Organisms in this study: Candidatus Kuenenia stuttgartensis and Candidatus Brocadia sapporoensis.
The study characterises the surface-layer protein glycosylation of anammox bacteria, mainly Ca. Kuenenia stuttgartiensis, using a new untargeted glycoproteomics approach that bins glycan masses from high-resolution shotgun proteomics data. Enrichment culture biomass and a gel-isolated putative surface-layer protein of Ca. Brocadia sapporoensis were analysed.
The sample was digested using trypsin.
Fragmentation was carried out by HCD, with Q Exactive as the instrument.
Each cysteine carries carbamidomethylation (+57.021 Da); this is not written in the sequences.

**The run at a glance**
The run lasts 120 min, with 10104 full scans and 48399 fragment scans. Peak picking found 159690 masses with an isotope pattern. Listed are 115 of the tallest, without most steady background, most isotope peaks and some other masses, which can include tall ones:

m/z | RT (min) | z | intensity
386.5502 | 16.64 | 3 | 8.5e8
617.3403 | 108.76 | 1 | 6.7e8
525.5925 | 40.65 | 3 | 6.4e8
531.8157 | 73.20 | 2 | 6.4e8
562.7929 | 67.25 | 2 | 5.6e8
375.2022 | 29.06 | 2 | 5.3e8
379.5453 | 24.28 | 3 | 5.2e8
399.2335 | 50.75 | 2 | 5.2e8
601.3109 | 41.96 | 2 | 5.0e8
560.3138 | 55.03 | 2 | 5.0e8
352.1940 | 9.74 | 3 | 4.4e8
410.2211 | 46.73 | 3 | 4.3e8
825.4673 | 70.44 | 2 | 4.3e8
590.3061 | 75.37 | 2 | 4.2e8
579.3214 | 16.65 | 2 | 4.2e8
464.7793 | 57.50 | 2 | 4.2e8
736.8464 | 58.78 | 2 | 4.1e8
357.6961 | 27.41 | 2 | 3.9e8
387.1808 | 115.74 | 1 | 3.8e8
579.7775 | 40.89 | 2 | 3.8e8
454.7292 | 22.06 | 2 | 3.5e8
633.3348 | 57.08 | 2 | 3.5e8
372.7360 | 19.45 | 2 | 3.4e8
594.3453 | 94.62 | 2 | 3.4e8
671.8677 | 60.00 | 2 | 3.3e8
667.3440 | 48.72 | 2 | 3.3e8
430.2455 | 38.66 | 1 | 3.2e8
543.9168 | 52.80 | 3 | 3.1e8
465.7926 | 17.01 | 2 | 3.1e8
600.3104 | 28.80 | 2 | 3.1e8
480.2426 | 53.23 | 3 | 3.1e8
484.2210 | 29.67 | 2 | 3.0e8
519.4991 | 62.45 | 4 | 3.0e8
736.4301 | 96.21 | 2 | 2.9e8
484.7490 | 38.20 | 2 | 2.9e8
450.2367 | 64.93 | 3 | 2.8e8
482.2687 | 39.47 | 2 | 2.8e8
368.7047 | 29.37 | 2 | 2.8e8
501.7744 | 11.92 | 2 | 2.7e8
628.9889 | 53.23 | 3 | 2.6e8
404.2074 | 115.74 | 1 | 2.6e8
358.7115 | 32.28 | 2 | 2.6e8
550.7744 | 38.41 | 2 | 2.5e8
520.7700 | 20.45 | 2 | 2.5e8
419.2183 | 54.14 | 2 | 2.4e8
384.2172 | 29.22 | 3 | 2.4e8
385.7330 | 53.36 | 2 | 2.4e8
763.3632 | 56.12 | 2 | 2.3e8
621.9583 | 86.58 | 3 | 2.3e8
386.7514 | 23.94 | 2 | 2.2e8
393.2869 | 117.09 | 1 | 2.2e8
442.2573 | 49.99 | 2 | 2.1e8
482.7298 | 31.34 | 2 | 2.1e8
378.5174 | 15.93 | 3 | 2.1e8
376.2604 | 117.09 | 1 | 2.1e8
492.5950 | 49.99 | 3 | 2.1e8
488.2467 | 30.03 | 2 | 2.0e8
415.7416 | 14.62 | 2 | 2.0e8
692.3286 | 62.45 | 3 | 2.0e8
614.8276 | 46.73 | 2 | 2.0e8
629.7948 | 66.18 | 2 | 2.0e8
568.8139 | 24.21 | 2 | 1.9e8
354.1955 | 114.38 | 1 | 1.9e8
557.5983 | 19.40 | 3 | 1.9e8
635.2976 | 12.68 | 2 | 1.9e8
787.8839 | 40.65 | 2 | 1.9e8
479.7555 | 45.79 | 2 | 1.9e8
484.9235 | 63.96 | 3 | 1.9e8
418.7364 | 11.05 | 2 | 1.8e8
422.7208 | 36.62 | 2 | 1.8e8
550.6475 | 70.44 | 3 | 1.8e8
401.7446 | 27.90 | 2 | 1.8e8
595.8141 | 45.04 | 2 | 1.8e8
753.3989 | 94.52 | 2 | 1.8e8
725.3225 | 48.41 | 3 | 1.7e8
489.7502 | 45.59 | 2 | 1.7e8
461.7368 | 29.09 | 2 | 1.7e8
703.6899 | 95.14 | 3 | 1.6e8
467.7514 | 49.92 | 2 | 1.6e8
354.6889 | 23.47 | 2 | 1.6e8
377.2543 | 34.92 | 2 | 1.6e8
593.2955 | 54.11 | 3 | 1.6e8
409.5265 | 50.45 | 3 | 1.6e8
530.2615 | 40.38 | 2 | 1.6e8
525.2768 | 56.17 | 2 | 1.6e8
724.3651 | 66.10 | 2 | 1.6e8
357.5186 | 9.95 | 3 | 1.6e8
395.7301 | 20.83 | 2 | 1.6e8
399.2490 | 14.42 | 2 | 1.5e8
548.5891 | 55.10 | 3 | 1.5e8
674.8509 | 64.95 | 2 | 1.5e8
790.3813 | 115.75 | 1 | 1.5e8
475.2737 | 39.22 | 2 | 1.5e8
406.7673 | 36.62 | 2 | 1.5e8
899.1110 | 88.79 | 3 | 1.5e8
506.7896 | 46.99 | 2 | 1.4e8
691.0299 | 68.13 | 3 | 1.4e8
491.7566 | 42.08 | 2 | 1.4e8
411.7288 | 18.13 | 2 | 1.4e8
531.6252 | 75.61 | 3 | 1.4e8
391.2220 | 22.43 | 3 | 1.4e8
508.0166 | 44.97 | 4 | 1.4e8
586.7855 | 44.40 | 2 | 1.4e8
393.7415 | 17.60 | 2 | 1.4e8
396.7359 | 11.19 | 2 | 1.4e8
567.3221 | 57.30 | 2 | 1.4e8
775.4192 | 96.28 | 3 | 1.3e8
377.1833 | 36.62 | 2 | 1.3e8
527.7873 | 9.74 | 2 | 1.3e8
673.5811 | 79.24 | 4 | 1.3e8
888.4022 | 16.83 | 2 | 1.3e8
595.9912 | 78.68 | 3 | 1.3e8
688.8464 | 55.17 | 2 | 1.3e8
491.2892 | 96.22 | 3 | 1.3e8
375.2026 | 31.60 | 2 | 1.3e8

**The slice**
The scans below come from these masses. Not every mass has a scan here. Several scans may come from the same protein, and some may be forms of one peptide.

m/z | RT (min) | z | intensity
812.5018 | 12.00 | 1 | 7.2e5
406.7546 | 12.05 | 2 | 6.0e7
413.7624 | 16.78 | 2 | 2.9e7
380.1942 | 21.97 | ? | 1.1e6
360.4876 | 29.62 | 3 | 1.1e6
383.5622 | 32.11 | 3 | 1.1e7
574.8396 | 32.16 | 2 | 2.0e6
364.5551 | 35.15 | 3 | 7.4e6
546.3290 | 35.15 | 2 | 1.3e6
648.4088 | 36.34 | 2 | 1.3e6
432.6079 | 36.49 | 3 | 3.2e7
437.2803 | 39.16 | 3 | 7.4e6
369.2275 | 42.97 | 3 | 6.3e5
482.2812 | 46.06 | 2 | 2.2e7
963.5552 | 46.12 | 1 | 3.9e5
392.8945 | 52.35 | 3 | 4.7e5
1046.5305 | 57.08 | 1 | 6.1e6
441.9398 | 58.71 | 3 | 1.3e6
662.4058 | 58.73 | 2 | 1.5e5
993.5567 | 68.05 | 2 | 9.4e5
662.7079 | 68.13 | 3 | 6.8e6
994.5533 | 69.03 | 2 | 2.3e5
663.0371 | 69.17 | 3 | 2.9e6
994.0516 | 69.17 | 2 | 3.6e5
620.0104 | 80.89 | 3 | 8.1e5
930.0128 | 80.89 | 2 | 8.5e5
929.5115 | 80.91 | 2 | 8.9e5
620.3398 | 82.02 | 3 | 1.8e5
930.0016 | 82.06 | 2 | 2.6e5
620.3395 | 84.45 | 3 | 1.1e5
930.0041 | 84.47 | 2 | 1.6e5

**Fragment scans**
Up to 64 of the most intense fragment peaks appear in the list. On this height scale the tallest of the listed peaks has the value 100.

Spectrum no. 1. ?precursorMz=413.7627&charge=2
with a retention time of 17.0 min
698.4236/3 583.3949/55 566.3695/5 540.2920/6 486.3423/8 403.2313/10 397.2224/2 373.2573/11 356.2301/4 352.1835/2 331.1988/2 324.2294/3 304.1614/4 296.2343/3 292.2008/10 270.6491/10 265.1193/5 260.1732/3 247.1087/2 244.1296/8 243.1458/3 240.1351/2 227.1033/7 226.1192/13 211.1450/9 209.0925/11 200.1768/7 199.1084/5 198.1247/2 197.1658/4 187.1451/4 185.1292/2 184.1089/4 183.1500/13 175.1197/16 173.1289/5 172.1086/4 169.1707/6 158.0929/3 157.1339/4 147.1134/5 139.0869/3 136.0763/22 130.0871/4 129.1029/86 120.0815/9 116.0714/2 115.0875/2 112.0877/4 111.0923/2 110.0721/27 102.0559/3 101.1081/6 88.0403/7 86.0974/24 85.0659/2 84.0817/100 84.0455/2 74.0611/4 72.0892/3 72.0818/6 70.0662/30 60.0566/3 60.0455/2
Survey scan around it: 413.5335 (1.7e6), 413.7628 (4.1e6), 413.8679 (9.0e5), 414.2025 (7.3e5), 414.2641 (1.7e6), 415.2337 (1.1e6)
Match: KDPLLAR[Methyl] [25%]
Peak labels: [(70.0662, "imm. P"), (84.0817, "imm. K-NH3"), (86.0974, "imm. L/I"), (88.0403, "imm. D"), (101.1081, "a1"), (172.1086, "y1-NH3"), (226.1192, "b2-H2O"), (227.1033, "b2-NH3"), (243.1458, "y2-NH3"), (244.1296, "b2"), (260.1732, "y2"), (292.2008, "y5^2"), (324.2294, "PLL internal"), (356.2301, "y3-NH3"), (373.2573, "y3"), (486.3423, "y4"), (566.3695, "y5-NH3"), (583.3949, "y5"), (698.4236, "y6")]

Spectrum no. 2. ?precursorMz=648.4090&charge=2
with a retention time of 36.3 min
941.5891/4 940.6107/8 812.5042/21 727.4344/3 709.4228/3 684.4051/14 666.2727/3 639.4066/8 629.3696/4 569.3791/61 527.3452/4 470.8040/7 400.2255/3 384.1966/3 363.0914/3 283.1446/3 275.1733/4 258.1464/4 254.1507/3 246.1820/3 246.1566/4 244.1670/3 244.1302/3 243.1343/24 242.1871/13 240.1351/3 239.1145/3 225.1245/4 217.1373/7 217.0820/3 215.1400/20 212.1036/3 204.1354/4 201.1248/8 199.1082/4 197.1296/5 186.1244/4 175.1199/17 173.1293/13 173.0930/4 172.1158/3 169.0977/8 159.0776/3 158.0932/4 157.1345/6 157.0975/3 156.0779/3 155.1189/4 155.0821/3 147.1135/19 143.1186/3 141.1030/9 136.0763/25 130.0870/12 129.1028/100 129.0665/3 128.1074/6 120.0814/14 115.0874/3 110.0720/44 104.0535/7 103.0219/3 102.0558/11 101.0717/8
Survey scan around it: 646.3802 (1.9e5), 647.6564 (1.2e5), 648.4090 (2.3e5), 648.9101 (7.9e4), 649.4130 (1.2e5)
Match: ELLKKDPLLAR [99%]
Peak labels: [(102.0558, "a1"), (158.0932, "y1-NH3"), (175.1199, "y1"), (215.1400, "a2"), (225.1245, "b2-H2O"), (243.1343, "b2"), (246.1566, "y2"), (470.8040, "y8^2"), (527.3452, "y9^2"), (569.3791, "y5"), (639.4066, "p-H2O^2"), (684.4051, "y6"), (709.4228, "b6-H2O"), (727.4344, "b6"), (812.5042, "y7"), (940.6107, "y8")]

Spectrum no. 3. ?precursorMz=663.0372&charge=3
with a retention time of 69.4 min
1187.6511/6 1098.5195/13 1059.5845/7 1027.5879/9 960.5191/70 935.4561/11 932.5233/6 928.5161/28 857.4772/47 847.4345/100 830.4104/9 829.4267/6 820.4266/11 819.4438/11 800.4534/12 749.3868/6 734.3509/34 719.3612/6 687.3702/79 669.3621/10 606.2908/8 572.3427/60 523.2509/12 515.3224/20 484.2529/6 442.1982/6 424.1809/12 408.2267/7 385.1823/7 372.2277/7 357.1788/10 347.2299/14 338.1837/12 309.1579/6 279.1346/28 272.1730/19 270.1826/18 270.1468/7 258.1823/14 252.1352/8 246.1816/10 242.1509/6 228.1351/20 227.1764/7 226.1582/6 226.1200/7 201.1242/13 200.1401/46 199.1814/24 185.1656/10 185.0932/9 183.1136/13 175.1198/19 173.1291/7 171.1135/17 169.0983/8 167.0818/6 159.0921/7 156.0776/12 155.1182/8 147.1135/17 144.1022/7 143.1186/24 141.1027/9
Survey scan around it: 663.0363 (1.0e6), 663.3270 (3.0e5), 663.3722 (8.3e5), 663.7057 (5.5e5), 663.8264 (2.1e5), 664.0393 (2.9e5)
Match: KAQYDAGLIVAGIN[Deamidated]GPATVK [99%]
Peak labels: [(141.1027, "PA-CO internal"), (143.1186, "GL-CO internal"), (147.1135, "y1"), (169.0983, "PA internal"), (171.1135, "GL internal"), (183.1136, "b2-NH3"), (199.1814, "LI-CO internal"), (200.1401, "b2"), (201.1242, "y4-NH3^2"), (226.1200, "GPA internal"), (227.1764, "LI internal"), (228.1351, "VAG internal"), (242.1509, "AGL internal"), (246.1816, "y2"), (252.1352, "PAT-H2O internal"), (270.1468, "PAT internal"), (347.2299, "y3"), (357.1788, "DAGL internal"), (515.3224, "y5"), (572.3427, "y6"), (606.2908, "b5"), (669.3621, "y7-H2O"), (687.3702, "y7"), (734.3509, "b7"), (800.4534, "y8"), (819.4438, "a8"), (829.4267, "b8-H2O"), (830.4104, "b8-NH3"), (847.4345, "b8"), (857.4772, "y9"), (928.5161, "y10"), (932.5233, "a9"), (960.5191, "b9"), (1027.5879, "y11"), (1059.5845, "b10"), (1187.6511, "b12")]

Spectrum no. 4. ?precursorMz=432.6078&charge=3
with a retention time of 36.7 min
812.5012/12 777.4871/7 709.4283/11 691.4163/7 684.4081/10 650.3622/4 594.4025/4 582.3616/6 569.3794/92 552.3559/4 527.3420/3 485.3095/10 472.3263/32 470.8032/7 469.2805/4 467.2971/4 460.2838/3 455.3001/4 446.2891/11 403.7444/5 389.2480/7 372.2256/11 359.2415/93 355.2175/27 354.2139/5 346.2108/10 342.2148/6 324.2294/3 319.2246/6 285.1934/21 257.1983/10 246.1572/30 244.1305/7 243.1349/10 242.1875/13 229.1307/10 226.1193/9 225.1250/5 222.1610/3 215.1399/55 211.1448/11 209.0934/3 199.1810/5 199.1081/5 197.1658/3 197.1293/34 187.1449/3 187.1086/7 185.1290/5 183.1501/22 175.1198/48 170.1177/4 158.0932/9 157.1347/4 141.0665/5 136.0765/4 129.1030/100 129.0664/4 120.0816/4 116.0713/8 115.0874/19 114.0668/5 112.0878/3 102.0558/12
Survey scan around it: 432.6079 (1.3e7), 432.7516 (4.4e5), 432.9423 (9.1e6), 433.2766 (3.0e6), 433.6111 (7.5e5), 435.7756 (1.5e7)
Same neutral mass as scan 2, in a different charge state and at about the same time. Recurring here: that scan's b2, y1, y2, y5, y6, y7, y8^2 and y9^2.
Match: ELLKKDPLLAR [99%]
Peak labels: [(102.0558, "a1"), (112.0878, "imm. R-NH3"), (157.1347, "LA-CO internal"), (158.0932, "y1-NH3"), (175.1198, "y1"), (183.1501, "PL-CO internal"), (185.1290, "LA internal"), (211.1448, "PL internal"), (215.1399, "a2"), (225.1250, "b2-H2O"), (229.1307, "y2-NH3"), (242.1875, "LK internal"), (243.1349, "b2"), (244.1305, "KD internal"), (246.1572, "y2"), (257.1983, "KK internal"), (285.1934, "y5^2"), (324.2294, "PLL internal"), (342.2148, "y3-NH3"), (355.2175, "b6-H2O^2"), (359.2415, "y3"), (372.2256, "KKD internal"), (403.7444, "b7-H2O^2"), (455.3001, "y4-NH3"), (460.2838, "b8-H2O^2"), (469.2805, "KKDP internal"), (470.8032, "y8^2"), (472.3263, "y4"), (485.3095, "LKKD internal"), (527.3420, "y9^2"), (552.3559, "y5-NH3"), (569.3794, "y5"), (594.4025, "b5-H2O"), (684.4081, "y6"), (709.4283, "b6-H2O"), (812.5012, "y7")]

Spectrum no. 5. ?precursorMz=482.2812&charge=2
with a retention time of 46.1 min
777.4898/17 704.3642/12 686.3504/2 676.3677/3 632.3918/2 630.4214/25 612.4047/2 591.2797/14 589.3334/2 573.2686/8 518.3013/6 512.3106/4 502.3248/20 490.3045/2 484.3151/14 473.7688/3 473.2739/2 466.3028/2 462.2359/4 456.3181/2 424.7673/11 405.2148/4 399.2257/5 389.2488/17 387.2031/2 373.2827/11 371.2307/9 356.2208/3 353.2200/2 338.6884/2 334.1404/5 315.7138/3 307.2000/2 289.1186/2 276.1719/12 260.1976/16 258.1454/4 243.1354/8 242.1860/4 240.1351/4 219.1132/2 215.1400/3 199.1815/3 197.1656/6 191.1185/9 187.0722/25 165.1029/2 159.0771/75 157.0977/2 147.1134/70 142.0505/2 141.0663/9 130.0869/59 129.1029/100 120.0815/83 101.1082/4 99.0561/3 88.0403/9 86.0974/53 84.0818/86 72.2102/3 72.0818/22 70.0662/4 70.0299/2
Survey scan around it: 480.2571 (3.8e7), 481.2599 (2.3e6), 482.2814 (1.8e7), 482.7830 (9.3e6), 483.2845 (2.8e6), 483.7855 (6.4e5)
Match: DAFKELLK [99%]
Peak labels: [(84.0818, "imm. K-NH3"), (86.0974, "imm. L/I"), (88.0403, "a1"), (101.1082, "imm. K"), (120.0815, "imm. F"), (129.1029, "y1-H2O"), (130.0869, "y1-NH3"), (147.1134, "y1"), (159.0771, "a2"), (187.0722, "b2"), (191.1185, "AF-CO internal"), (215.1400, "EL-CO internal"), (219.1132, "AF internal"), (240.1351, "KE-H2O internal"), (242.1860, "y2-H2O"), (243.1354, "EL internal"), (258.1454, "KE internal"), (260.1976, "y2"), (276.1719, "FK internal"), (307.2000, "y5-NH3^2"), (315.7138, "y5^2"), (334.1404, "b3"), (353.2200, "KEL-H2O internal"), (356.2208, "ELL internal"), (371.2307, "KEL internal"), (373.2827, "y3"), (387.2031, "FKE-H2O internal"), (389.2488, "y6^2"), (405.2148, "FKE internal"), (424.7673, "y7^2"), (462.2359, "b4"), (473.2739, "p-H2O^2"), (473.7688, "p-NH3^2"), (484.3151, "y4-H2O"), (502.3248, "y4"), (518.3013, "FKEL internal"), (573.2686, "b5-H2O"), (591.2797, "b5"), (612.4047, "y5-H2O"), (630.4214, "y5"), (676.3677, "a6"), (686.3504, "b6-H2O"), (704.3642, "b6"), (777.4898, "y6")]

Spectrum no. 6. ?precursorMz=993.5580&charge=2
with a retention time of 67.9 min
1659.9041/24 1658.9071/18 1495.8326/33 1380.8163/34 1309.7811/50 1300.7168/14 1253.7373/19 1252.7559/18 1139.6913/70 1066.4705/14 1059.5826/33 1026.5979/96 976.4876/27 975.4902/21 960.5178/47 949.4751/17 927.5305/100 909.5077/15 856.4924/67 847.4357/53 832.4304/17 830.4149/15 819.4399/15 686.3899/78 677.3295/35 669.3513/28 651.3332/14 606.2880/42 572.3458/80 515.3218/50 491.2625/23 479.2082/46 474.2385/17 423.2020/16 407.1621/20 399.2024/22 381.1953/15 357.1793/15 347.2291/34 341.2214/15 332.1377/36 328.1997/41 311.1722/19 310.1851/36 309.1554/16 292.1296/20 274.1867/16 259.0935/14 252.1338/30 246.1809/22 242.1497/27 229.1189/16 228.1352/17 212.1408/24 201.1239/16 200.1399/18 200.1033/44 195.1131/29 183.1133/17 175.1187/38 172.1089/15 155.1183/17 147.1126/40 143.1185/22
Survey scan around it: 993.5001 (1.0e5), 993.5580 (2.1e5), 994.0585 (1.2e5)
Relative to scan 3, the neutral mass is about 0.99 Da lighter. Recurring here: that scan's b8, b9, b10, y1, y2, y3, y5 and y6. Moved by the same mass: scan 3's y7 to 686.3899, y9 to 856.4924, y10 to 927.5305, y11 to 1026.5979.
Match: KAQYDAGLIVAGINGPATVK [99%]
Peak labels: [(147.1126, "y1"), (172.1089, "AQ-CO internal"), (183.1133, "b2-NH3"), (200.1033, "AQ internal"), (200.1399, "b2"), (201.1239, "TV internal"), (228.1352, "IN internal"), (242.1497, "AGL internal"), (246.1809, "y2"), (292.1296, "QY internal"), (310.1851, "b3-H2O"), (311.1722, "b3-NH3"), (328.1997, "b3"), (341.2214, "IVAG internal"), (347.2291, "y3"), (357.1793, "DAGL internal"), (474.2385, "b4-NH3"), (491.2625, "b4"), (515.3218, "y5"), (572.3458, "y6"), (606.2880, "b5"), (669.3513, "y7-NH3"), (677.3295, "b6"), (686.3899, "y7"), (819.4399, "a8"), (830.4149, "b8-NH3"), (847.4357, "b8"), (856.4924, "y9"), (909.5077, "y10-H2O"), (927.5305, "y10"), (960.5178, "b9"), (1026.5979, "y11"), (1059.5826, "b10"), (1139.6913, "y12"), (1252.7559, "y13"), (1300.7168, "b13"), (1309.7811, "y14"), (1380.8163, "y15"), (1495.8326, "y16"), (1658.9071, "y17"), (1659.9041, "y17 isotope")]

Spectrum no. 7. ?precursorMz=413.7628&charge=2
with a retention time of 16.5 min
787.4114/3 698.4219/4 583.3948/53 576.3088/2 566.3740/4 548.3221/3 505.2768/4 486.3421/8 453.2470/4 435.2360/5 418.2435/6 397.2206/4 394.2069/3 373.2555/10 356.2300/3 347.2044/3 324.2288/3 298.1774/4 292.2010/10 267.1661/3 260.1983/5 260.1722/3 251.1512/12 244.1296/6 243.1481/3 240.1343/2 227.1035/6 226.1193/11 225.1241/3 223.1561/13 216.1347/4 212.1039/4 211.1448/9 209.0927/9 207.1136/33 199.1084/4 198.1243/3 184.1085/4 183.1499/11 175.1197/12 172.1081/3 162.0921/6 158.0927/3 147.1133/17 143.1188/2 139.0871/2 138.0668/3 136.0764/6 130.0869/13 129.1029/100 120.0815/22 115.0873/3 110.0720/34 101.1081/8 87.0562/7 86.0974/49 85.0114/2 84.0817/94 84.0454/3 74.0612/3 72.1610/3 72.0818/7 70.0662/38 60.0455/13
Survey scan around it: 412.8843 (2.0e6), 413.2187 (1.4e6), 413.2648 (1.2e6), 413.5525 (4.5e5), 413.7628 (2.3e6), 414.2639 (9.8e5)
Match: KDPLLAR[Methyl] [25%]
Peak labels: [(70.0662, "imm. P"), (84.0817, "imm. K-NH3"), (86.0974, "imm. L/I"), (101.1081, "a1"), (172.1081, "y1-NH3"), (216.1347, "a2"), (226.1193, "b2-H2O"), (227.1035, "b2-NH3"), (243.1481, "y2-NH3"), (244.1296, "b2"), (260.1722, "y2"), (292.2010, "y5^2"), (324.2288, "PLL internal"), (356.2300, "y3-NH3"), (373.2555, "y3"), (486.3421, "y4"), (566.3740, "y5-NH3"), (583.3948, "y5"), (698.4219, "y6")]

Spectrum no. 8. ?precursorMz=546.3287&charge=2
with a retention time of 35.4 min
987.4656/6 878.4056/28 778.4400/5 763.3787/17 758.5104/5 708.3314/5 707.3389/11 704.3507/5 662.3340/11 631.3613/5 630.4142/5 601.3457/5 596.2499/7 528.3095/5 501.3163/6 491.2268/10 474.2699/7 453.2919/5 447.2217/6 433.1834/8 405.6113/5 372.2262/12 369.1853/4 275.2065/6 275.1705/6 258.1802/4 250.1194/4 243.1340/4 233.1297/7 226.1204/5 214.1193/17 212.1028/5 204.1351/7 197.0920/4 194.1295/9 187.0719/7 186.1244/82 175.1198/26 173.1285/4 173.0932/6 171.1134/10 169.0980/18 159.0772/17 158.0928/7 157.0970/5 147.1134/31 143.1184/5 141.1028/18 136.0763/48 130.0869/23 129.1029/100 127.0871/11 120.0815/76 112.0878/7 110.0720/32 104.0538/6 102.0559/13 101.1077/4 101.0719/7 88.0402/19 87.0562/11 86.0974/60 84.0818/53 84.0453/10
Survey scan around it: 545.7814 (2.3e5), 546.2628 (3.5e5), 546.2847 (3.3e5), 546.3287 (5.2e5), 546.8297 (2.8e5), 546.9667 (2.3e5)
Relative to scan 5, the neutral mass is about 128.10 Da heavier. Shared peaks include that scan's b2, b6 and y1. Shifted by that mass, divided by the ion's charge: that scan's y4 to 630.4142 (y5 here), y5 to 758.5104 (y6 here), y6^2 to 453.2919 (y7^2 here).
Match: DAFKELLKK [99%]
Peak labels: [(84.0453, "imm. E-H2O"), (84.0818, "imm. K-NH3"), (86.0974, "imm. L/I"), (88.0402, "a1"), (101.1077, "imm. K"), (102.0559, "imm. E"), (120.0815, "imm. F"), (129.1029, "y1-H2O"), (130.0869, "y1-NH3"), (147.1134, "y1"), (159.0772, "a2"), (187.0719, "b2"), (258.1802, "y2-NH3"), (275.2065, "y2"), (453.2919, "y7^2"), (630.4142, "y5"), (704.3507, "b6"), (758.5104, "y6")]

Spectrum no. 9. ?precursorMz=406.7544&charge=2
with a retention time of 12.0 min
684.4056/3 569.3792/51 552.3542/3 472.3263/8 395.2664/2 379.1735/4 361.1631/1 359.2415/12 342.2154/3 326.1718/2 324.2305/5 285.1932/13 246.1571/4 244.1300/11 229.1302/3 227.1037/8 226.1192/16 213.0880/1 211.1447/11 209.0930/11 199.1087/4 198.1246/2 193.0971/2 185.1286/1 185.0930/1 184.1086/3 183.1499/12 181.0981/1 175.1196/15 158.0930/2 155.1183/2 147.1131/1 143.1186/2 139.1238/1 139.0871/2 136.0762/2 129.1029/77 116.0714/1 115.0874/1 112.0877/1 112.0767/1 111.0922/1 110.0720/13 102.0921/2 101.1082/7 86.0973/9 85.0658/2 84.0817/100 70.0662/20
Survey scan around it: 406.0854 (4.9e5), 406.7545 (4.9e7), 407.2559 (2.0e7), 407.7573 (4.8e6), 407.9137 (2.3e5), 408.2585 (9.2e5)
Relative to scan 4, the neutral mass is about 483.31 Da lighter. The peaks in common include that scan's y1, y2, y3, y4, y5, y5^2 and y6.
Match: KDPLLAR [99%]
Peak labels: [(70.0662, "imm. P"), (84.0817, "imm. K-NH3"), (86.0973, "imm. L/I"), (101.1082, "a1"), (112.0877, "imm. R-NH3"), (158.0930, "y1-NH3"), (175.1196, "y1"), (183.1499, "PL-CO internal"), (185.0930, "DP-CO internal"), (185.1286, "LA internal"), (211.1447, "PL internal"), (213.0880, "DP internal"), (226.1192, "b2-H2O"), (227.1037, "b2-NH3"), (229.1302, "y2-NH3"), (244.1300, "b2"), (246.1571, "y2"), (285.1932, "y5^2"), (324.2305, "PLL internal"), (326.1718, "DPL internal"), (342.2154, "y3-NH3"), (359.2415, "y3"), (395.2664, "PLLA internal"), (472.3263, "y4"), (552.3542, "y5-NH3"), (569.3792, "y5"), (684.4056, "y6")]

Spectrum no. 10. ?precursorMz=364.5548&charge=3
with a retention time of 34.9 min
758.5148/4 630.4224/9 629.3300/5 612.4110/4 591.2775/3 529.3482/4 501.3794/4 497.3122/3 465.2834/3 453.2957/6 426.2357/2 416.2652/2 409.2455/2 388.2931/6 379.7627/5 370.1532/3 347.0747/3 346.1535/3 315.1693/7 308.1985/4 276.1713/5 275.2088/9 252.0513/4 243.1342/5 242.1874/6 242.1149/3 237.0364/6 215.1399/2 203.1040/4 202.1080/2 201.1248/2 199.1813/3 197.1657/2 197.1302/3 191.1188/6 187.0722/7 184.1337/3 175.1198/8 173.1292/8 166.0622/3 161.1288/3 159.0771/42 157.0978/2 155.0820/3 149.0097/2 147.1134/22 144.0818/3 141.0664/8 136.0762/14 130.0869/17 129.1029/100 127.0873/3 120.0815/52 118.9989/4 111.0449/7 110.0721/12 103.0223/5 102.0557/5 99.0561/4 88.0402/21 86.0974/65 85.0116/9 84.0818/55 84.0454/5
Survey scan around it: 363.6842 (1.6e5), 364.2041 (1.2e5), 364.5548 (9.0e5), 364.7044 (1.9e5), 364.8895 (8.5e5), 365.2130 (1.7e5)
The same neutral mass as scan 8, at another charge and at about the same time. Recurring here: that scan's b2, y1, y2, y5, y6 and y7^2.
Match: DAFKELLKK [99%]
Peak labels: [(84.0454, "imm. E-H2O"), (84.0818, "imm. K-NH3"), (86.0974, "imm. L/I"), (88.0402, "a1"), (102.0557, "imm. E"), (120.0815, "imm. F"), (129.1029, "y1-H2O"), (130.0869, "y1-NH3"), (147.1134, "y1"), (159.0771, "a2"), (187.0722, "b2"), (215.1399, "EL-CO internal"), (242.1874, "LK internal"), (243.1342, "EL internal"), (275.2088, "y2"), (276.1713, "FK internal"), (379.7627, "y6^2"), (388.2931, "y3"), (453.2957, "y7^2"), (501.3794, "y4"), (591.2775, "b5"), (612.4110, "y5-H2O"), (630.4224, "y5"), (758.5148, "y6")]

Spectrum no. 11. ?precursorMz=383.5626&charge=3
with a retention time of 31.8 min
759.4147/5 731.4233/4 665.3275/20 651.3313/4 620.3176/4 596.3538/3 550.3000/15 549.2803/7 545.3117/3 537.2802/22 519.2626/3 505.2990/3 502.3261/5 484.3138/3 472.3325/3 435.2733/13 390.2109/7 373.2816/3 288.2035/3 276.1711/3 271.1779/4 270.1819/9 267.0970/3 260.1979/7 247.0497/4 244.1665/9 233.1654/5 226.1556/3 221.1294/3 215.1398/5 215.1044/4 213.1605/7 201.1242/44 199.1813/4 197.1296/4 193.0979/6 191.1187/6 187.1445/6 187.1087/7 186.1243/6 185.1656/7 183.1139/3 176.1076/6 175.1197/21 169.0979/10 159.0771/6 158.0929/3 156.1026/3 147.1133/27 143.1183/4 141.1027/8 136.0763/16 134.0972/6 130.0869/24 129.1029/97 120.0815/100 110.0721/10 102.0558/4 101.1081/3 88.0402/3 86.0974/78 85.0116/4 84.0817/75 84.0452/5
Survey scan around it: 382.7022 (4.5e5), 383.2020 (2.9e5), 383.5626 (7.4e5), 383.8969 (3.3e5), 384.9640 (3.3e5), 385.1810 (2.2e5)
Relative to scan 5, the neutral mass is about 185.12 Da heavier. The peaks in common include scan 5's y1, y2, y3 and y4. Moved by the same mass: that scan's b3 to 519.2626 (b5 here).
Match: GKDAFKELLK [99%]
Peak labels: [(84.0452, "imm. E-H2O"), (84.0817, "imm. K-NH3"), (86.0974, "imm. L/I"), (88.0402, "imm. D"), (101.1081, "imm. K"), (102.0558, "imm. E"), (120.0815, "imm. F"), (129.1029, "y1-H2O"), (130.0869, "y1-NH3"), (147.1133, "y1"), (169.0979, "b2-NH3"), (186.1243, "b2"), (187.1445, "y3^2"), (260.1979, "y2"), (373.2816, "y3"), (484.3138, "y4-H2O"), (502.3261, "y4"), (519.2626, "b5")]

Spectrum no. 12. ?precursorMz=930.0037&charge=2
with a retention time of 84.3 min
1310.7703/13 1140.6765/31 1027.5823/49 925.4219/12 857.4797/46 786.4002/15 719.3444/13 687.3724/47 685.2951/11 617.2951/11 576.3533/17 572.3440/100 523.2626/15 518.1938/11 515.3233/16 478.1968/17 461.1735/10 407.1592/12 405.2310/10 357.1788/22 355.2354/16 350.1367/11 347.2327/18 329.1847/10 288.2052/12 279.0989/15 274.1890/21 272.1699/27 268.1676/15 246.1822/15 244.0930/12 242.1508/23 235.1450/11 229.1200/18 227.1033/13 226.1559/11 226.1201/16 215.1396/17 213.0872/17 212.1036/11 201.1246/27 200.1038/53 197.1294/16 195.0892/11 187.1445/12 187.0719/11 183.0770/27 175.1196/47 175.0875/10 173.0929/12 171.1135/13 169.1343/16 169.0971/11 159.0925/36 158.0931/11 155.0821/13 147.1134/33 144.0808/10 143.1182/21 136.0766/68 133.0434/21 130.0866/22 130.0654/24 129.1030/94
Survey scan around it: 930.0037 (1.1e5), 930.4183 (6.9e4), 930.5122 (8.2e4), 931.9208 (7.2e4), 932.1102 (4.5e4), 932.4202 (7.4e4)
Against scan 3, the neutral mass is about 128.10 Da lighter. Shared peaks include scan 3's y1, y2, y3, y5, y6, y7, y9 and y11. Moved by the same mass: that scan's b5 to 478.1968 (b4 here), b8 to 719.3444 (b7 here).
Match: AQYDAGLIVAGIN[Deamidated]GPATVK [99%]
Peak labels: [(129.1030, "y1-H2O"), (130.0866, "y1-NH3"), (136.0766, "imm. Y"), (143.1182, "GL-CO internal"), (147.1134, "y1"), (155.0821, "GP internal"), (169.0971, "PA internal"), (171.1135, "GL internal"), (173.0929, "AT internal"), (183.0770, "b2-NH3"), (187.0719, "DA internal"), (200.1038, "b2"), (201.1246, "TV internal"), (226.1201, "GPA internal"), (229.1200, "IN[Deamidated] internal"), (242.1508, "AGL internal"), (244.0930, "DAG internal"), (246.1822, "y2"), (279.0989, "YD internal"), (347.2327, "y3"), (350.1367, "YDA internal"), (355.2354, "AGLI internal"), (357.1788, "DAGL internal"), (407.1592, "QYD internal"), (461.1735, "b4-NH3"), (478.1968, "b4"), (515.3233, "y5"), (572.3440, "y6"), (687.3724, "y7"), (719.3444, "b7"), (857.4797, "y9"), (1027.5823, "y11"), (1140.6765, "y12"), (1310.7703, "y14")]

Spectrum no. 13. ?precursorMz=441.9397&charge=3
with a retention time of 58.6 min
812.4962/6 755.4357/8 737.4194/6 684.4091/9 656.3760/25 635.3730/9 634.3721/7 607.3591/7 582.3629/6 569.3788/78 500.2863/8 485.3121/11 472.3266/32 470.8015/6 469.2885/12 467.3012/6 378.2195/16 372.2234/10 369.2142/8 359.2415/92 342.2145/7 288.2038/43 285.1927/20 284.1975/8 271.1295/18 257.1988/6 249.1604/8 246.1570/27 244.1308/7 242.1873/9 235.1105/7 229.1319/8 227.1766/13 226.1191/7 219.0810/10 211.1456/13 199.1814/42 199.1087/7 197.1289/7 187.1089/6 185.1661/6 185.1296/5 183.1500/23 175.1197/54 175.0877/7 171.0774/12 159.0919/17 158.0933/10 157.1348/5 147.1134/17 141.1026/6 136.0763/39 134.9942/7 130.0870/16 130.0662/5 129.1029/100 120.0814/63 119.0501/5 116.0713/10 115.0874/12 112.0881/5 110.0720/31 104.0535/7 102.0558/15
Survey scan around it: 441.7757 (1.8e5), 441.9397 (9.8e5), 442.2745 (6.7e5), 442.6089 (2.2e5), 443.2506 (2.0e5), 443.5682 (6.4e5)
Compared with scan 2, this peptide measures about 27.99 Da heavier. Shared peaks include that scan's y1, y2, y5, y6, y7 and y8^2. Moved by the same mass: that scan's b2 to 271.1295, b6 to 755.4357.
Match: [Formyl]-ELLKKDPLLAR [85%]
Peak labels: [(102.0558, "imm. E"), (112.0881, "imm. R-NH3"), (158.0933, "y1-NH3"), (175.1197, "y1"), (229.1319, "y2-NH3"), (246.1570, "y2"), (271.1295, "b2"), (285.1927, "y5^2"), (342.2145, "y3-NH3"), (359.2415, "y3"), (369.2142, "b6-H2O^2"), (372.2234, "KKD internal"), (378.2195, "b6^2"), (470.8015, "y8^2"), (472.3266, "y4"), (485.3121, "LKKD internal"), (569.3788, "y5"), (684.4091, "y6"), (737.4194, "b6-H2O"), (755.4357, "b6"), (812.4962, "y7")]

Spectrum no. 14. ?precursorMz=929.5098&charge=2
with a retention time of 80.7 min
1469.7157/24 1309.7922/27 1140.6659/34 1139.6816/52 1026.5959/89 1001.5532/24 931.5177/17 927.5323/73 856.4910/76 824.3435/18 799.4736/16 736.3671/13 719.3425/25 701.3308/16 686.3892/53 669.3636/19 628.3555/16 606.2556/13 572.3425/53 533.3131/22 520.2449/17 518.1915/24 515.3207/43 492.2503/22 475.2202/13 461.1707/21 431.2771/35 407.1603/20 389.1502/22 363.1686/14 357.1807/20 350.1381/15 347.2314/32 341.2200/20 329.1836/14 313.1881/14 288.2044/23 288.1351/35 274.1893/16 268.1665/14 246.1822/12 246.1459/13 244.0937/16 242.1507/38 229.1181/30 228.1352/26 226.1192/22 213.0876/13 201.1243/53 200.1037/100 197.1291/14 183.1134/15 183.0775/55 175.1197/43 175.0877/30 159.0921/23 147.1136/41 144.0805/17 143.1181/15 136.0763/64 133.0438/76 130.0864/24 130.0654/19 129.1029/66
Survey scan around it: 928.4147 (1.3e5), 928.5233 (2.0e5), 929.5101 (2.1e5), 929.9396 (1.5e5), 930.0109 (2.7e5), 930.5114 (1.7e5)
Against scan 12, the neutral mass is about 0.99 Da lighter. The peaks in common include that scan's b2, b7, y1, y2, y3, y5 and y6. Moved by the same mass: that scan's y7 to 686.3892, y9 to 856.4910, y11 to 1026.5959, y12 to 1139.6816, y14 to 1309.7922.
Match: AQYDAGLIVAGINGPATVK [99%]
Peak labels: [(129.1029, "y1-H2O"), (130.0864, "y1-NH3"), (136.0763, "imm. Y"), (147.1136, "y1"), (183.0775, "b2-NH3"), (183.1134, "TV-H2O internal"), (200.1037, "b2"), (201.1243, "TV internal"), (226.1192, "GPA internal"), (228.1352, "IN internal"), (242.1507, "AGL internal"), (244.0937, "DAG internal"), (246.1822, "y2"), (341.2200, "IVAG internal"), (347.2314, "y3"), (350.1381, "YDA internal"), (357.1807, "DAGL internal"), (363.1686, "b3"), (407.1603, "QYD internal"), (461.1707, "b4-NH3"), (515.3207, "y5"), (572.3425, "y6"), (606.2556, "b6"), (669.3636, "y7-NH3"), (686.3892, "y7"), (701.3308, "b7-H2O"), (719.3425, "b7"), (799.4736, "y8"), (856.4910, "y9"), (927.5323, "y10"), (1026.5959, "y11"), (1139.6816, "y12"), (1309.7922, "y14")]

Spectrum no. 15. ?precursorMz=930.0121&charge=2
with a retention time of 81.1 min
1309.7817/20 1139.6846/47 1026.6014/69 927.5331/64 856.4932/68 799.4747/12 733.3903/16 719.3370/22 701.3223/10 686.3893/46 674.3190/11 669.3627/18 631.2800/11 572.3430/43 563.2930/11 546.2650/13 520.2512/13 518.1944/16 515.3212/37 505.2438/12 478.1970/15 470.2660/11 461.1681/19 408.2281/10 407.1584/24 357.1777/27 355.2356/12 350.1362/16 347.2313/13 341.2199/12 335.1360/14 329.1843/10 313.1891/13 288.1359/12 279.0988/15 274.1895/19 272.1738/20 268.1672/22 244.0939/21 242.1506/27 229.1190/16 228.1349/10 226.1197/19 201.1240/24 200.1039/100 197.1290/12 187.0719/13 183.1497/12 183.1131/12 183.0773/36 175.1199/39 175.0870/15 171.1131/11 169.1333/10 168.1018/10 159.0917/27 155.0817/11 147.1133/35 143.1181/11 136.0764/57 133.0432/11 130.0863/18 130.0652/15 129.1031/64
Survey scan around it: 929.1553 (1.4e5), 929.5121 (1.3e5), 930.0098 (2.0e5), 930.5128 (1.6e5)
Match: AQYDAGLIVAGINGPATVK isolated at M+1 [99%]
Peak labels: [(129.1031, "y1-H2O"), (130.0863, "y1-NH3"), (136.0764, "imm. Y"), (143.1181, "GL-CO internal"), (147.1133, "y1"), (155.0817, "GP internal"), (171.1131, "GL internal"), (183.0773, "b2-NH3"), (183.1131, "TV-H2O internal"), (187.0719, "DA internal"), (200.1039, "b2"), (201.1240, "TV internal"), (226.1197, "GPA internal"), (228.1349, "IN internal"), (242.1506, "AGL internal"), (244.0939, "DAG internal"), (279.0988, "YD internal"), (341.2199, "IVAG internal"), (347.2313, "y3"), (350.1362, "YDA internal"), (355.2356, "AGLI internal"), (357.1777, "DAGL internal"), (407.1584, "QYD internal"), (461.1681, "b4-NH3"), (478.1970, "b4"), (515.3212, "y5"), (572.3430, "y6"), (669.3627, "y7-NH3"), (686.3893, "y7"), (701.3223, "b7-H2O"), (719.3370, "b7"), (799.4747, "y8"), (856.4932, "y9"), (927.5331, "y10"), (1026.6014, "y11"), (1139.6846, "y12"), (1309.7817, "y14")]

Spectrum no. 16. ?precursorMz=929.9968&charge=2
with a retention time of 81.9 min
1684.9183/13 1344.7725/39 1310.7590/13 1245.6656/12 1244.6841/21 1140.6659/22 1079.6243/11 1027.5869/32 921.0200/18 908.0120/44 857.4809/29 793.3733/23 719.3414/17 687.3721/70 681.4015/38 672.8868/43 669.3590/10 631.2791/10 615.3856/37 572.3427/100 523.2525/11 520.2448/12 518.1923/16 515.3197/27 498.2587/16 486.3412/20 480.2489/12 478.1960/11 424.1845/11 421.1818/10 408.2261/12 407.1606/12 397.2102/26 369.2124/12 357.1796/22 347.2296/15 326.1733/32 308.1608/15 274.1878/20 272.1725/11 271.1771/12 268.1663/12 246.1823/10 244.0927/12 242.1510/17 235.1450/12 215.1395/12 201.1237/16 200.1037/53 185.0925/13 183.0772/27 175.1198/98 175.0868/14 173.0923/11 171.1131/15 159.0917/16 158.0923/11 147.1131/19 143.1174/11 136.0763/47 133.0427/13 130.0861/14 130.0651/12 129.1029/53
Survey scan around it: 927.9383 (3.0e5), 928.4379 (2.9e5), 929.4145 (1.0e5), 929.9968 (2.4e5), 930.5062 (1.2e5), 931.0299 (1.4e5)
The same precursor as scan 12, but 2 min earlier. The peaks in common include that scan's y3, y5, y6, y7, y9, y11, y12 and y14.
Match: AQYDAGLIVAGIN[Deamidated]GPATVK [90%]
Peak labels: [(129.1029, "y1-H2O"), (130.0861, "y1-NH3"), (136.0763, "imm. Y"), (147.1131, "y1"), (183.0772, "b2-NH3"), (200.1037, "b2"), (242.1510, "AGL internal"), (244.0927, "DAG internal"), (246.1823, "y2"), (347.2296, "y3"), (357.1796, "DAGL internal"), (369.2124, "PATV internal"), (407.1606, "QYD internal"), (478.1960, "b4"), (515.3197, "y5"), (572.3427, "y6"), (669.3590, "y7-H2O"), (687.3721, "y7"), (719.3414, "b7"), (857.4809, "y9"), (1027.5869, "y11"), (1140.6659, "y12"), (1310.7590, "y14")]

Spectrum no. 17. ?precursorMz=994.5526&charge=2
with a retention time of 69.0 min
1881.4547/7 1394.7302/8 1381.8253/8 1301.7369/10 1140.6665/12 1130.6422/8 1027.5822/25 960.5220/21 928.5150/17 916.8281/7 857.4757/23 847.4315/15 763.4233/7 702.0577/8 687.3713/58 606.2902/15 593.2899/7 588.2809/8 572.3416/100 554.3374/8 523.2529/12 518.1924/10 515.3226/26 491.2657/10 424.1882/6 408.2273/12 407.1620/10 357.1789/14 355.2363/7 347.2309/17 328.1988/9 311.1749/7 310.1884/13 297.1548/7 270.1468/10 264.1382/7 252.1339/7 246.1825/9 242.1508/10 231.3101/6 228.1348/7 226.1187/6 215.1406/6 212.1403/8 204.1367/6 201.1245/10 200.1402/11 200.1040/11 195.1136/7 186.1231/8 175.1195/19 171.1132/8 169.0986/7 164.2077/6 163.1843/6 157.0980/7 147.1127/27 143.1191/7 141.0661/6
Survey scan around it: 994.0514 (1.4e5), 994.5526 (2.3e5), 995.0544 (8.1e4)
Match: KAQYDAGLIVAGIN[Deamidated]GPATVK isolated at M+1 [90%]
Peak labels: [(143.1191, "GL-CO internal"), (147.1127, "y1"), (169.0986, "PA internal"), (171.1132, "GL internal"), (200.1040, "AQ internal"), (200.1402, "b2"), (201.1245, "TV internal"), (226.1187, "GPA internal"), (228.1348, "VAG internal"), (242.1508, "AGL internal"), (246.1825, "y2"), (252.1339, "PAT-H2O internal"), (270.1468, "PAT internal"), (310.1884, "b3-H2O"), (311.1749, "b3-NH3"), (328.1988, "b3"), (347.2309, "y3"), (355.2363, "AGLI internal"), (357.1789, "DAGL internal"), (491.2657, "b4"), (515.3226, "y5"), (554.3374, "y6-H2O"), (572.3416, "y6"), (588.2809, "b5-H2O"), (606.2902, "b5"), (687.3713, "y7"), (847.4315, "b8"), (857.4757, "y9"), (928.5150, "y10"), (960.5220, "b9"), (1027.5822, "y11"), (1140.6665, "y12"), (1381.8253, "y15")]

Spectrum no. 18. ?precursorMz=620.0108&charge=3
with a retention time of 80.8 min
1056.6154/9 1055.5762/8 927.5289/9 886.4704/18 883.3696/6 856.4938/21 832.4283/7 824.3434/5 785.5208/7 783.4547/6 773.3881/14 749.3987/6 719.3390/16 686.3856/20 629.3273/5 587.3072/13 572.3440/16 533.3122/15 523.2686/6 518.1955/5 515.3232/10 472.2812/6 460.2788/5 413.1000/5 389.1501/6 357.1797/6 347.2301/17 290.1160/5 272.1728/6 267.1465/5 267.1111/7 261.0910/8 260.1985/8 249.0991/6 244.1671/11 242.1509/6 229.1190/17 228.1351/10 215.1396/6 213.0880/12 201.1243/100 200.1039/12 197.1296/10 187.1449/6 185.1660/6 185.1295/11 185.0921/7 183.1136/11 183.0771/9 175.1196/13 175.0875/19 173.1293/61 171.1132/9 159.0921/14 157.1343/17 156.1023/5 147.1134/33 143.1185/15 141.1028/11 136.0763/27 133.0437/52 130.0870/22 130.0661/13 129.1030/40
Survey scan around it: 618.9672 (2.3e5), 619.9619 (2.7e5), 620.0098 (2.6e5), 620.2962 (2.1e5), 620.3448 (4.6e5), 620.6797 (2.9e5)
The same neutral mass as scan 14, in a different charge state and at about the same time. Recurring here: that scan's b7, y1, y3, y5, y6, y7, y9 and y10.
Match: AQYDAGLIVAGINGPATVK [99%]
Peak labels: [(129.1030, "y1-H2O"), (130.0870, "y1-NH3"), (136.0763, "imm. Y"), (147.1134, "y1"), (183.0771, "b2-NH3"), (200.1039, "b2"), (201.1243, "y4-NH3^2"), (228.1351, "VAG internal"), (242.1509, "AGL internal"), (347.2301, "y3"), (357.1797, "DAGL internal"), (515.3232, "y5"), (572.3440, "y6"), (686.3856, "y7"), (719.3390, "b7"), (832.4283, "b8"), (856.4938, "y9"), (927.5289, "y10")]

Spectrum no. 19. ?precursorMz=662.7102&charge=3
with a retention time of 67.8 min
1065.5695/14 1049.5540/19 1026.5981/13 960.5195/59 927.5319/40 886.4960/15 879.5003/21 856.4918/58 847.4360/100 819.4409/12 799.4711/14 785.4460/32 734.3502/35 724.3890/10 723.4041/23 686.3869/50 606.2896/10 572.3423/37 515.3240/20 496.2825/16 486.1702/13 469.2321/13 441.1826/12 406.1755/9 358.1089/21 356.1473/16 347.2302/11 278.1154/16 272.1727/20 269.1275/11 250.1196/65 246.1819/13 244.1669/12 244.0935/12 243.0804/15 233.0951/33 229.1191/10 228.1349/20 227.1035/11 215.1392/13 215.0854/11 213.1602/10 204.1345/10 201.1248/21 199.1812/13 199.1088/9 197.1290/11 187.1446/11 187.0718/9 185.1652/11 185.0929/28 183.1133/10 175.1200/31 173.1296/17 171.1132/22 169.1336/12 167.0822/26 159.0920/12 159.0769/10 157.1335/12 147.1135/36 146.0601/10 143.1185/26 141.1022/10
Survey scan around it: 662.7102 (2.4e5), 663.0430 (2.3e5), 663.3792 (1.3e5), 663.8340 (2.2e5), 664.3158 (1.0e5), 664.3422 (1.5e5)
The same neutral mass as scan 6, at another charge and at about the same time. Shared peaks include scan 6's y2, y3, y5, y6, y7, y9, y10 and y11.
Match: KAQYDAGLIVAGINGPATVK [99%]
Peak labels: [(147.1135, "y1"), (183.1133, "b2-NH3"), (201.1248, "y4-NH3^2"), (228.1349, "VAG internal"), (244.0935, "DAG internal"), (246.1819, "y2"), (269.1275, "NGP internal"), (347.2302, "y3"), (515.3240, "y5"), (572.3423, "y6"), (606.2896, "b5"), (686.3869, "y7"), (734.3502, "b7"), (799.4711, "y8"), (819.4409, "a8"), (847.4360, "b8"), (856.4918, "y9"), (927.5319, "y10"), (960.5195, "b9"), (1026.5981, "y11")]

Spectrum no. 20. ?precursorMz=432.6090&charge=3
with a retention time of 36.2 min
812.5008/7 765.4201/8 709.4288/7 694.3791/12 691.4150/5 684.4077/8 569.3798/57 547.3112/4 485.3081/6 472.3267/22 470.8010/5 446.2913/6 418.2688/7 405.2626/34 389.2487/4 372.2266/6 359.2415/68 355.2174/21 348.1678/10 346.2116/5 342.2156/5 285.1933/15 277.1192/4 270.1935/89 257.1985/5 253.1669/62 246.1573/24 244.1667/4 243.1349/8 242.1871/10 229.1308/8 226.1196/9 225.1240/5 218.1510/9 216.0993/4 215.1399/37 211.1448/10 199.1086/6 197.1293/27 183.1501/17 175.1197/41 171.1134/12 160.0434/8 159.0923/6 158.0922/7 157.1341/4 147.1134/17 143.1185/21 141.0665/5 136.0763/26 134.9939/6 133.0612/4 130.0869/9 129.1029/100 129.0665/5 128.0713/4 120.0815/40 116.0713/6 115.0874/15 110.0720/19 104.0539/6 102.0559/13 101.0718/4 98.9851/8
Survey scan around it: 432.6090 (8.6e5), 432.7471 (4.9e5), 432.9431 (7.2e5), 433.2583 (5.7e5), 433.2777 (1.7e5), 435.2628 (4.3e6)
Same neutral mass as scan 2, in a different charge state and at about the same time. The peaks in common include that scan's b2, y1, y2, y5, y6, y7 and y8^2.
Match: ELLKKDPLLAR [99%]
Peak labels: [(102.0559, "a1"), (158.0922, "y1-NH3"), (175.1197, "y1"), (215.1399, "a2"), (225.1240, "b2-H2O"), (229.1308, "y2-NH3"), (243.1349, "b2"), (246.1573, "y2"), (285.1933, "y5^2"), (342.2156, "y3-NH3"), (355.2174, "b6-H2O^2"), (359.2415, "y3"), (372.2266, "KKD internal"), (470.8010, "y8^2"), (472.3267, "y4"), (485.3081, "LKKD internal"), (569.3798, "y5"), (684.4077, "y6"), (709.4288, "b6-H2O"), (812.5008, "y7")]

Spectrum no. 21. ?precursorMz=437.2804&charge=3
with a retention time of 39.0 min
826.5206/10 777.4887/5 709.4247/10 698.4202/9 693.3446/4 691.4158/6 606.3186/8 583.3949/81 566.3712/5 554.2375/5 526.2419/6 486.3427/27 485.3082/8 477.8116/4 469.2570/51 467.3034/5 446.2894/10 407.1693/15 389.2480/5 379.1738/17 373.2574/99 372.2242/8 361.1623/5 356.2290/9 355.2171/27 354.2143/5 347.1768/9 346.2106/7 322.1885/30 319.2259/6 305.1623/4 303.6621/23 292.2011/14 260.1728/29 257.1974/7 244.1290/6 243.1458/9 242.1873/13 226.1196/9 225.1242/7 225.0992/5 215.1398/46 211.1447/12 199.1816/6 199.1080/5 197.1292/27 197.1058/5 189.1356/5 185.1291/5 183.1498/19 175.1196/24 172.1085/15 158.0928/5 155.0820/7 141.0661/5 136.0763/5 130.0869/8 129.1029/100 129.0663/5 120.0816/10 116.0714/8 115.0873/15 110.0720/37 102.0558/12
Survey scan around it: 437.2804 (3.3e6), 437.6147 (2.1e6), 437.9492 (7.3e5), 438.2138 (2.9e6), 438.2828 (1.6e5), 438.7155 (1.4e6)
Against scan 20, the neutral mass is about 14.01 Da heavier. Shifted by that mass: that scan's y1 to 189.1356, y2 to 260.1728, y3 to 373.2574, y4 to 486.3427, y5 to 583.3949.
Match: ELLKKDPLLAR[Methyl] [85%]
Peak labels: [(102.0558, "a1"), (172.1085, "y1-NH3"), (183.1498, "PL-CO internal"), (185.1291, "LA internal"), (189.1356, "y1"), (211.1447, "PL internal"), (215.1398, "a2"), (225.1242, "b2-H2O"), (242.1873, "LK internal"), (243.1458, "y2-NH3"), (244.1290, "KD internal"), (257.1974, "KK internal"), (260.1728, "y2"), (292.2011, "y5^2"), (355.2171, "b6-H2O^2"), (356.2290, "y3-NH3"), (372.2242, "KKD internal"), (373.2574, "y3"), (477.8116, "y8^2"), (485.3082, "LKKD internal"), (486.3427, "y4"), (566.3712, "y5-NH3"), (583.3949, "y5"), (698.4202, "y6"), (709.4247, "b6-H2O"), (826.5206, "y7")]

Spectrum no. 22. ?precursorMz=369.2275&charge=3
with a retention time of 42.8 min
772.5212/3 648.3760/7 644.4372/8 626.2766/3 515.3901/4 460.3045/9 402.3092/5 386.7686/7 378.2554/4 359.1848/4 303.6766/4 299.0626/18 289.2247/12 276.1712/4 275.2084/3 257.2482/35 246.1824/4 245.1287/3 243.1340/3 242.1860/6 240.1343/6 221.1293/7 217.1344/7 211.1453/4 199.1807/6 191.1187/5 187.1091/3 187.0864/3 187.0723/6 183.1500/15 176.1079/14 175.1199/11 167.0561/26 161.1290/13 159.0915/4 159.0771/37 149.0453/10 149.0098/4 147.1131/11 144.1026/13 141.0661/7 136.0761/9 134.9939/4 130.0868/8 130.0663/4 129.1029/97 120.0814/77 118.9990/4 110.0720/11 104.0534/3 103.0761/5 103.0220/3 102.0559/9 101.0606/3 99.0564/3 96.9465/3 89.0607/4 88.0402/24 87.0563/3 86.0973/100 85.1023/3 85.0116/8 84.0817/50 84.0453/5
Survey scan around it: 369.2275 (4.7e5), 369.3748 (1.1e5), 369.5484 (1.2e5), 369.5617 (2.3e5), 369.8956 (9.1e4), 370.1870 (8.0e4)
Compared with scan 8, this peptide measures about 14.02 Da heavier. The peaks in common include scan 8's b2 and y1. Moved by the same mass, divided by the ion's charge: scan 8's y2 to 289.2247, y5 to 644.4372, y7^2 to 460.3045.
Match: DAFKELLK[Methyl]K [75%]
Peak labels: [(84.0453, "imm. E-H2O"), (84.0817, "imm. K-NH3"), (86.0973, "imm. L/I"), (88.0402, "a1"), (102.0559, "imm. E"), (120.0814, "imm. F"), (129.1029, "y1-H2O"), (130.0868, "y1-NH3"), (147.1131, "y1"), (159.0771, "a2"), (187.0723, "b2"), (289.2247, "y2"), (378.2554, "y6-NH3^2"), (386.7686, "y6^2"), (402.3092, "y3"), (460.3045, "y7^2"), (515.3901, "y4"), (644.4372, "y5")]

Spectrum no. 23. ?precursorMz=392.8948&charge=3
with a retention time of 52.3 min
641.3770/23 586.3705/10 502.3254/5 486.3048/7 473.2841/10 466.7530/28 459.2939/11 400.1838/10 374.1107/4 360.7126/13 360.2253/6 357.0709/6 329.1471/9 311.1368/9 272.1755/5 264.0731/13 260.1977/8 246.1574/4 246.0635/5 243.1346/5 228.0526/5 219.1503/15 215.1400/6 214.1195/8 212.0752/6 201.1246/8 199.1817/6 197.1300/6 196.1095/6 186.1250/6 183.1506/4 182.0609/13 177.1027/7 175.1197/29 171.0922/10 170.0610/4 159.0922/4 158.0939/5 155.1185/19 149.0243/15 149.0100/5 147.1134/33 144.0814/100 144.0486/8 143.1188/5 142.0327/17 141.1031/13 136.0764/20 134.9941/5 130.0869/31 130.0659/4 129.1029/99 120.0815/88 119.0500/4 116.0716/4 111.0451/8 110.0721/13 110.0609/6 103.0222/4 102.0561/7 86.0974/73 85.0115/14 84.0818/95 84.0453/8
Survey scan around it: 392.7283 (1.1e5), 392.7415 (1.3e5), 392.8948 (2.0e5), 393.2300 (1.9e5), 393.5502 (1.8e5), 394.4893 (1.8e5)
Relative to scan 11, the neutral mass is about 28.00 Da heavier. Recurring here: scan 11's y1, y2 and y4. Moved by the same mass: scan 11's b2 to 214.1195.
Match: [Formyl]-GKDAFKELLK [60%]; alternatively GK[Formyl]DAFKELLK [5%]
Peak labels (best match): [(84.0453, "imm. E-H2O"), (84.0818, "imm. K-NH3"), (86.0974, "imm. L/I"), (102.0561, "imm. E"), (120.0815, "imm. F"), (129.1029, "y1-H2O"), (130.0869, "y1-NH3"), (147.1134, "y1"), (186.1250, "a2"), (196.1095, "b2-H2O"), (214.1195, "b2"), (260.1977, "y2"), (311.1368, "b3-H2O"), (329.1471, "b3"), (400.1838, "b4"), (502.3254, "y4")]

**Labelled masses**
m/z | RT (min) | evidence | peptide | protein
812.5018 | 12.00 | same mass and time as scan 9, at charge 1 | KDPLLAR | Hypothetical (Triheme) protein (Q1Q0T9)
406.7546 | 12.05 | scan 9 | KDPLLAR | Hypothetical (Triheme) protein (Q1Q0T9)
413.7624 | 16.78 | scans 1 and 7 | KDPLLAR[Methyl] (only a guess) | Hypothetical (Triheme) protein (Q1Q0T9), if the peptide is right
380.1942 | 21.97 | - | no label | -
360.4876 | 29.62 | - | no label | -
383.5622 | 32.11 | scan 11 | GKDAFKELLK | Hypothetical (Triheme) protein (Q1Q0T9)
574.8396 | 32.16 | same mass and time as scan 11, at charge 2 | GKDAFKELLK | Hypothetical (Triheme) protein (Q1Q0T9)
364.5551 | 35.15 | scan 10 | DAFKELLKK | Hypothetical (Triheme) protein (Q1Q0T9)
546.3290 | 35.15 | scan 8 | DAFKELLKK | Hypothetical (Triheme) protein (Q1Q0T9)
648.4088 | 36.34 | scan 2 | ELLKKDPLLAR | Hypothetical (Triheme) protein (Q1Q0T9)
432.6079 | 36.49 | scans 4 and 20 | ELLKKDPLLAR | Hypothetical (Triheme) protein (Q1Q0T9)
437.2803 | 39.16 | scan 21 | ELLKKDPLLAR[Methyl] | Hypothetical (Triheme) protein (Q1Q0T9)
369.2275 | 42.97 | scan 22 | DAFKELLK[Methyl]K (uncertain) | Hypothetical (Triheme) protein (Q1Q0T9), if the peptide is right
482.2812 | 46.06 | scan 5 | DAFKELLK | Hypothetical (Triheme) protein (Q1Q0T9)
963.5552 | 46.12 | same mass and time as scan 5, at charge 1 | DAFKELLK | Hypothetical (Triheme) protein (Q1Q0T9)
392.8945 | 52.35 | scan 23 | [Formyl]-GKDAFKELLK (uncertain) | Hypothetical (Triheme) protein (Q1Q0T9), if the peptide is right
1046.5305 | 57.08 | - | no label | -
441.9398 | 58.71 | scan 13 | [Formyl]-ELLKKDPLLAR | Hypothetical (Triheme) protein (Q1Q0T9)
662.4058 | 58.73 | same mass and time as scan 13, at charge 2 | [Formyl]-ELLKKDPLLAR | Hypothetical (Triheme) protein (Q1Q0T9)
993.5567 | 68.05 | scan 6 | KAQYDAGLIVAGINGPATVK | Hypothetical (Triheme) protein (Q1Q0T9)
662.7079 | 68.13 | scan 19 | KAQYDAGLIVAGINGPATVK | Hypothetical (Triheme) protein (Q1Q0T9)
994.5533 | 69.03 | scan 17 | KAQYDAGLIVAGIN[Deamidated]GPATVK isolated at M+1 | Hypothetical (Triheme) protein (Q1Q0T9)
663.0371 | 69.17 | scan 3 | KAQYDAGLIVAGIN[Deamidated]GPATVK | Hypothetical (Triheme) protein (Q1Q0T9)
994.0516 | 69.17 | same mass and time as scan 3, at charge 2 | KAQYDAGLIVAGIN[Deamidated]GPATVK | Hypothetical (Triheme) protein (Q1Q0T9)
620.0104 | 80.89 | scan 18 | AQYDAGLIVAGINGPATVK | Hypothetical (Triheme) protein (Q1Q0T9)
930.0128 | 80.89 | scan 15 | AQYDAGLIVAGINGPATVK isolated at M+1 | Hypothetical (Triheme) protein (Q1Q0T9)
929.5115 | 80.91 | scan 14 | AQYDAGLIVAGINGPATVK | Hypothetical (Triheme) protein (Q1Q0T9)
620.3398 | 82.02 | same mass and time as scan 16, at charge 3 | AQYDAGLIVAGIN[Deamidated]GPATVK | Hypothetical (Triheme) protein (Q1Q0T9)
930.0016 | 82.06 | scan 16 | AQYDAGLIVAGIN[Deamidated]GPATVK | Hypothetical (Triheme) protein (Q1Q0T9)
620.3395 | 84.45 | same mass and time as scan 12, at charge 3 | AQYDAGLIVAGIN[Deamidated]GPATVK | Hypothetical (Triheme) protein (Q1Q0T9)
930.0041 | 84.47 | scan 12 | AQYDAGLIVAGIN[Deamidated]GPATVK | Hypothetical (Triheme) protein (Q1Q0T9)

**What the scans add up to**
- Scans 2, 3, 4, 5, 6, 8, 9, 10, 11, 12, 13, 14, 15, 16, 17, 18, 19, 20 and 21: 7 peptides of Hypothetical (Triheme) protein (KsCSTR_28140, Q1Q0T9, Kuenenia stuttgartiensis). These scans cover residues 126-162 of its 236 residues. Scans 1, 7, 22 and 23 may belong here too.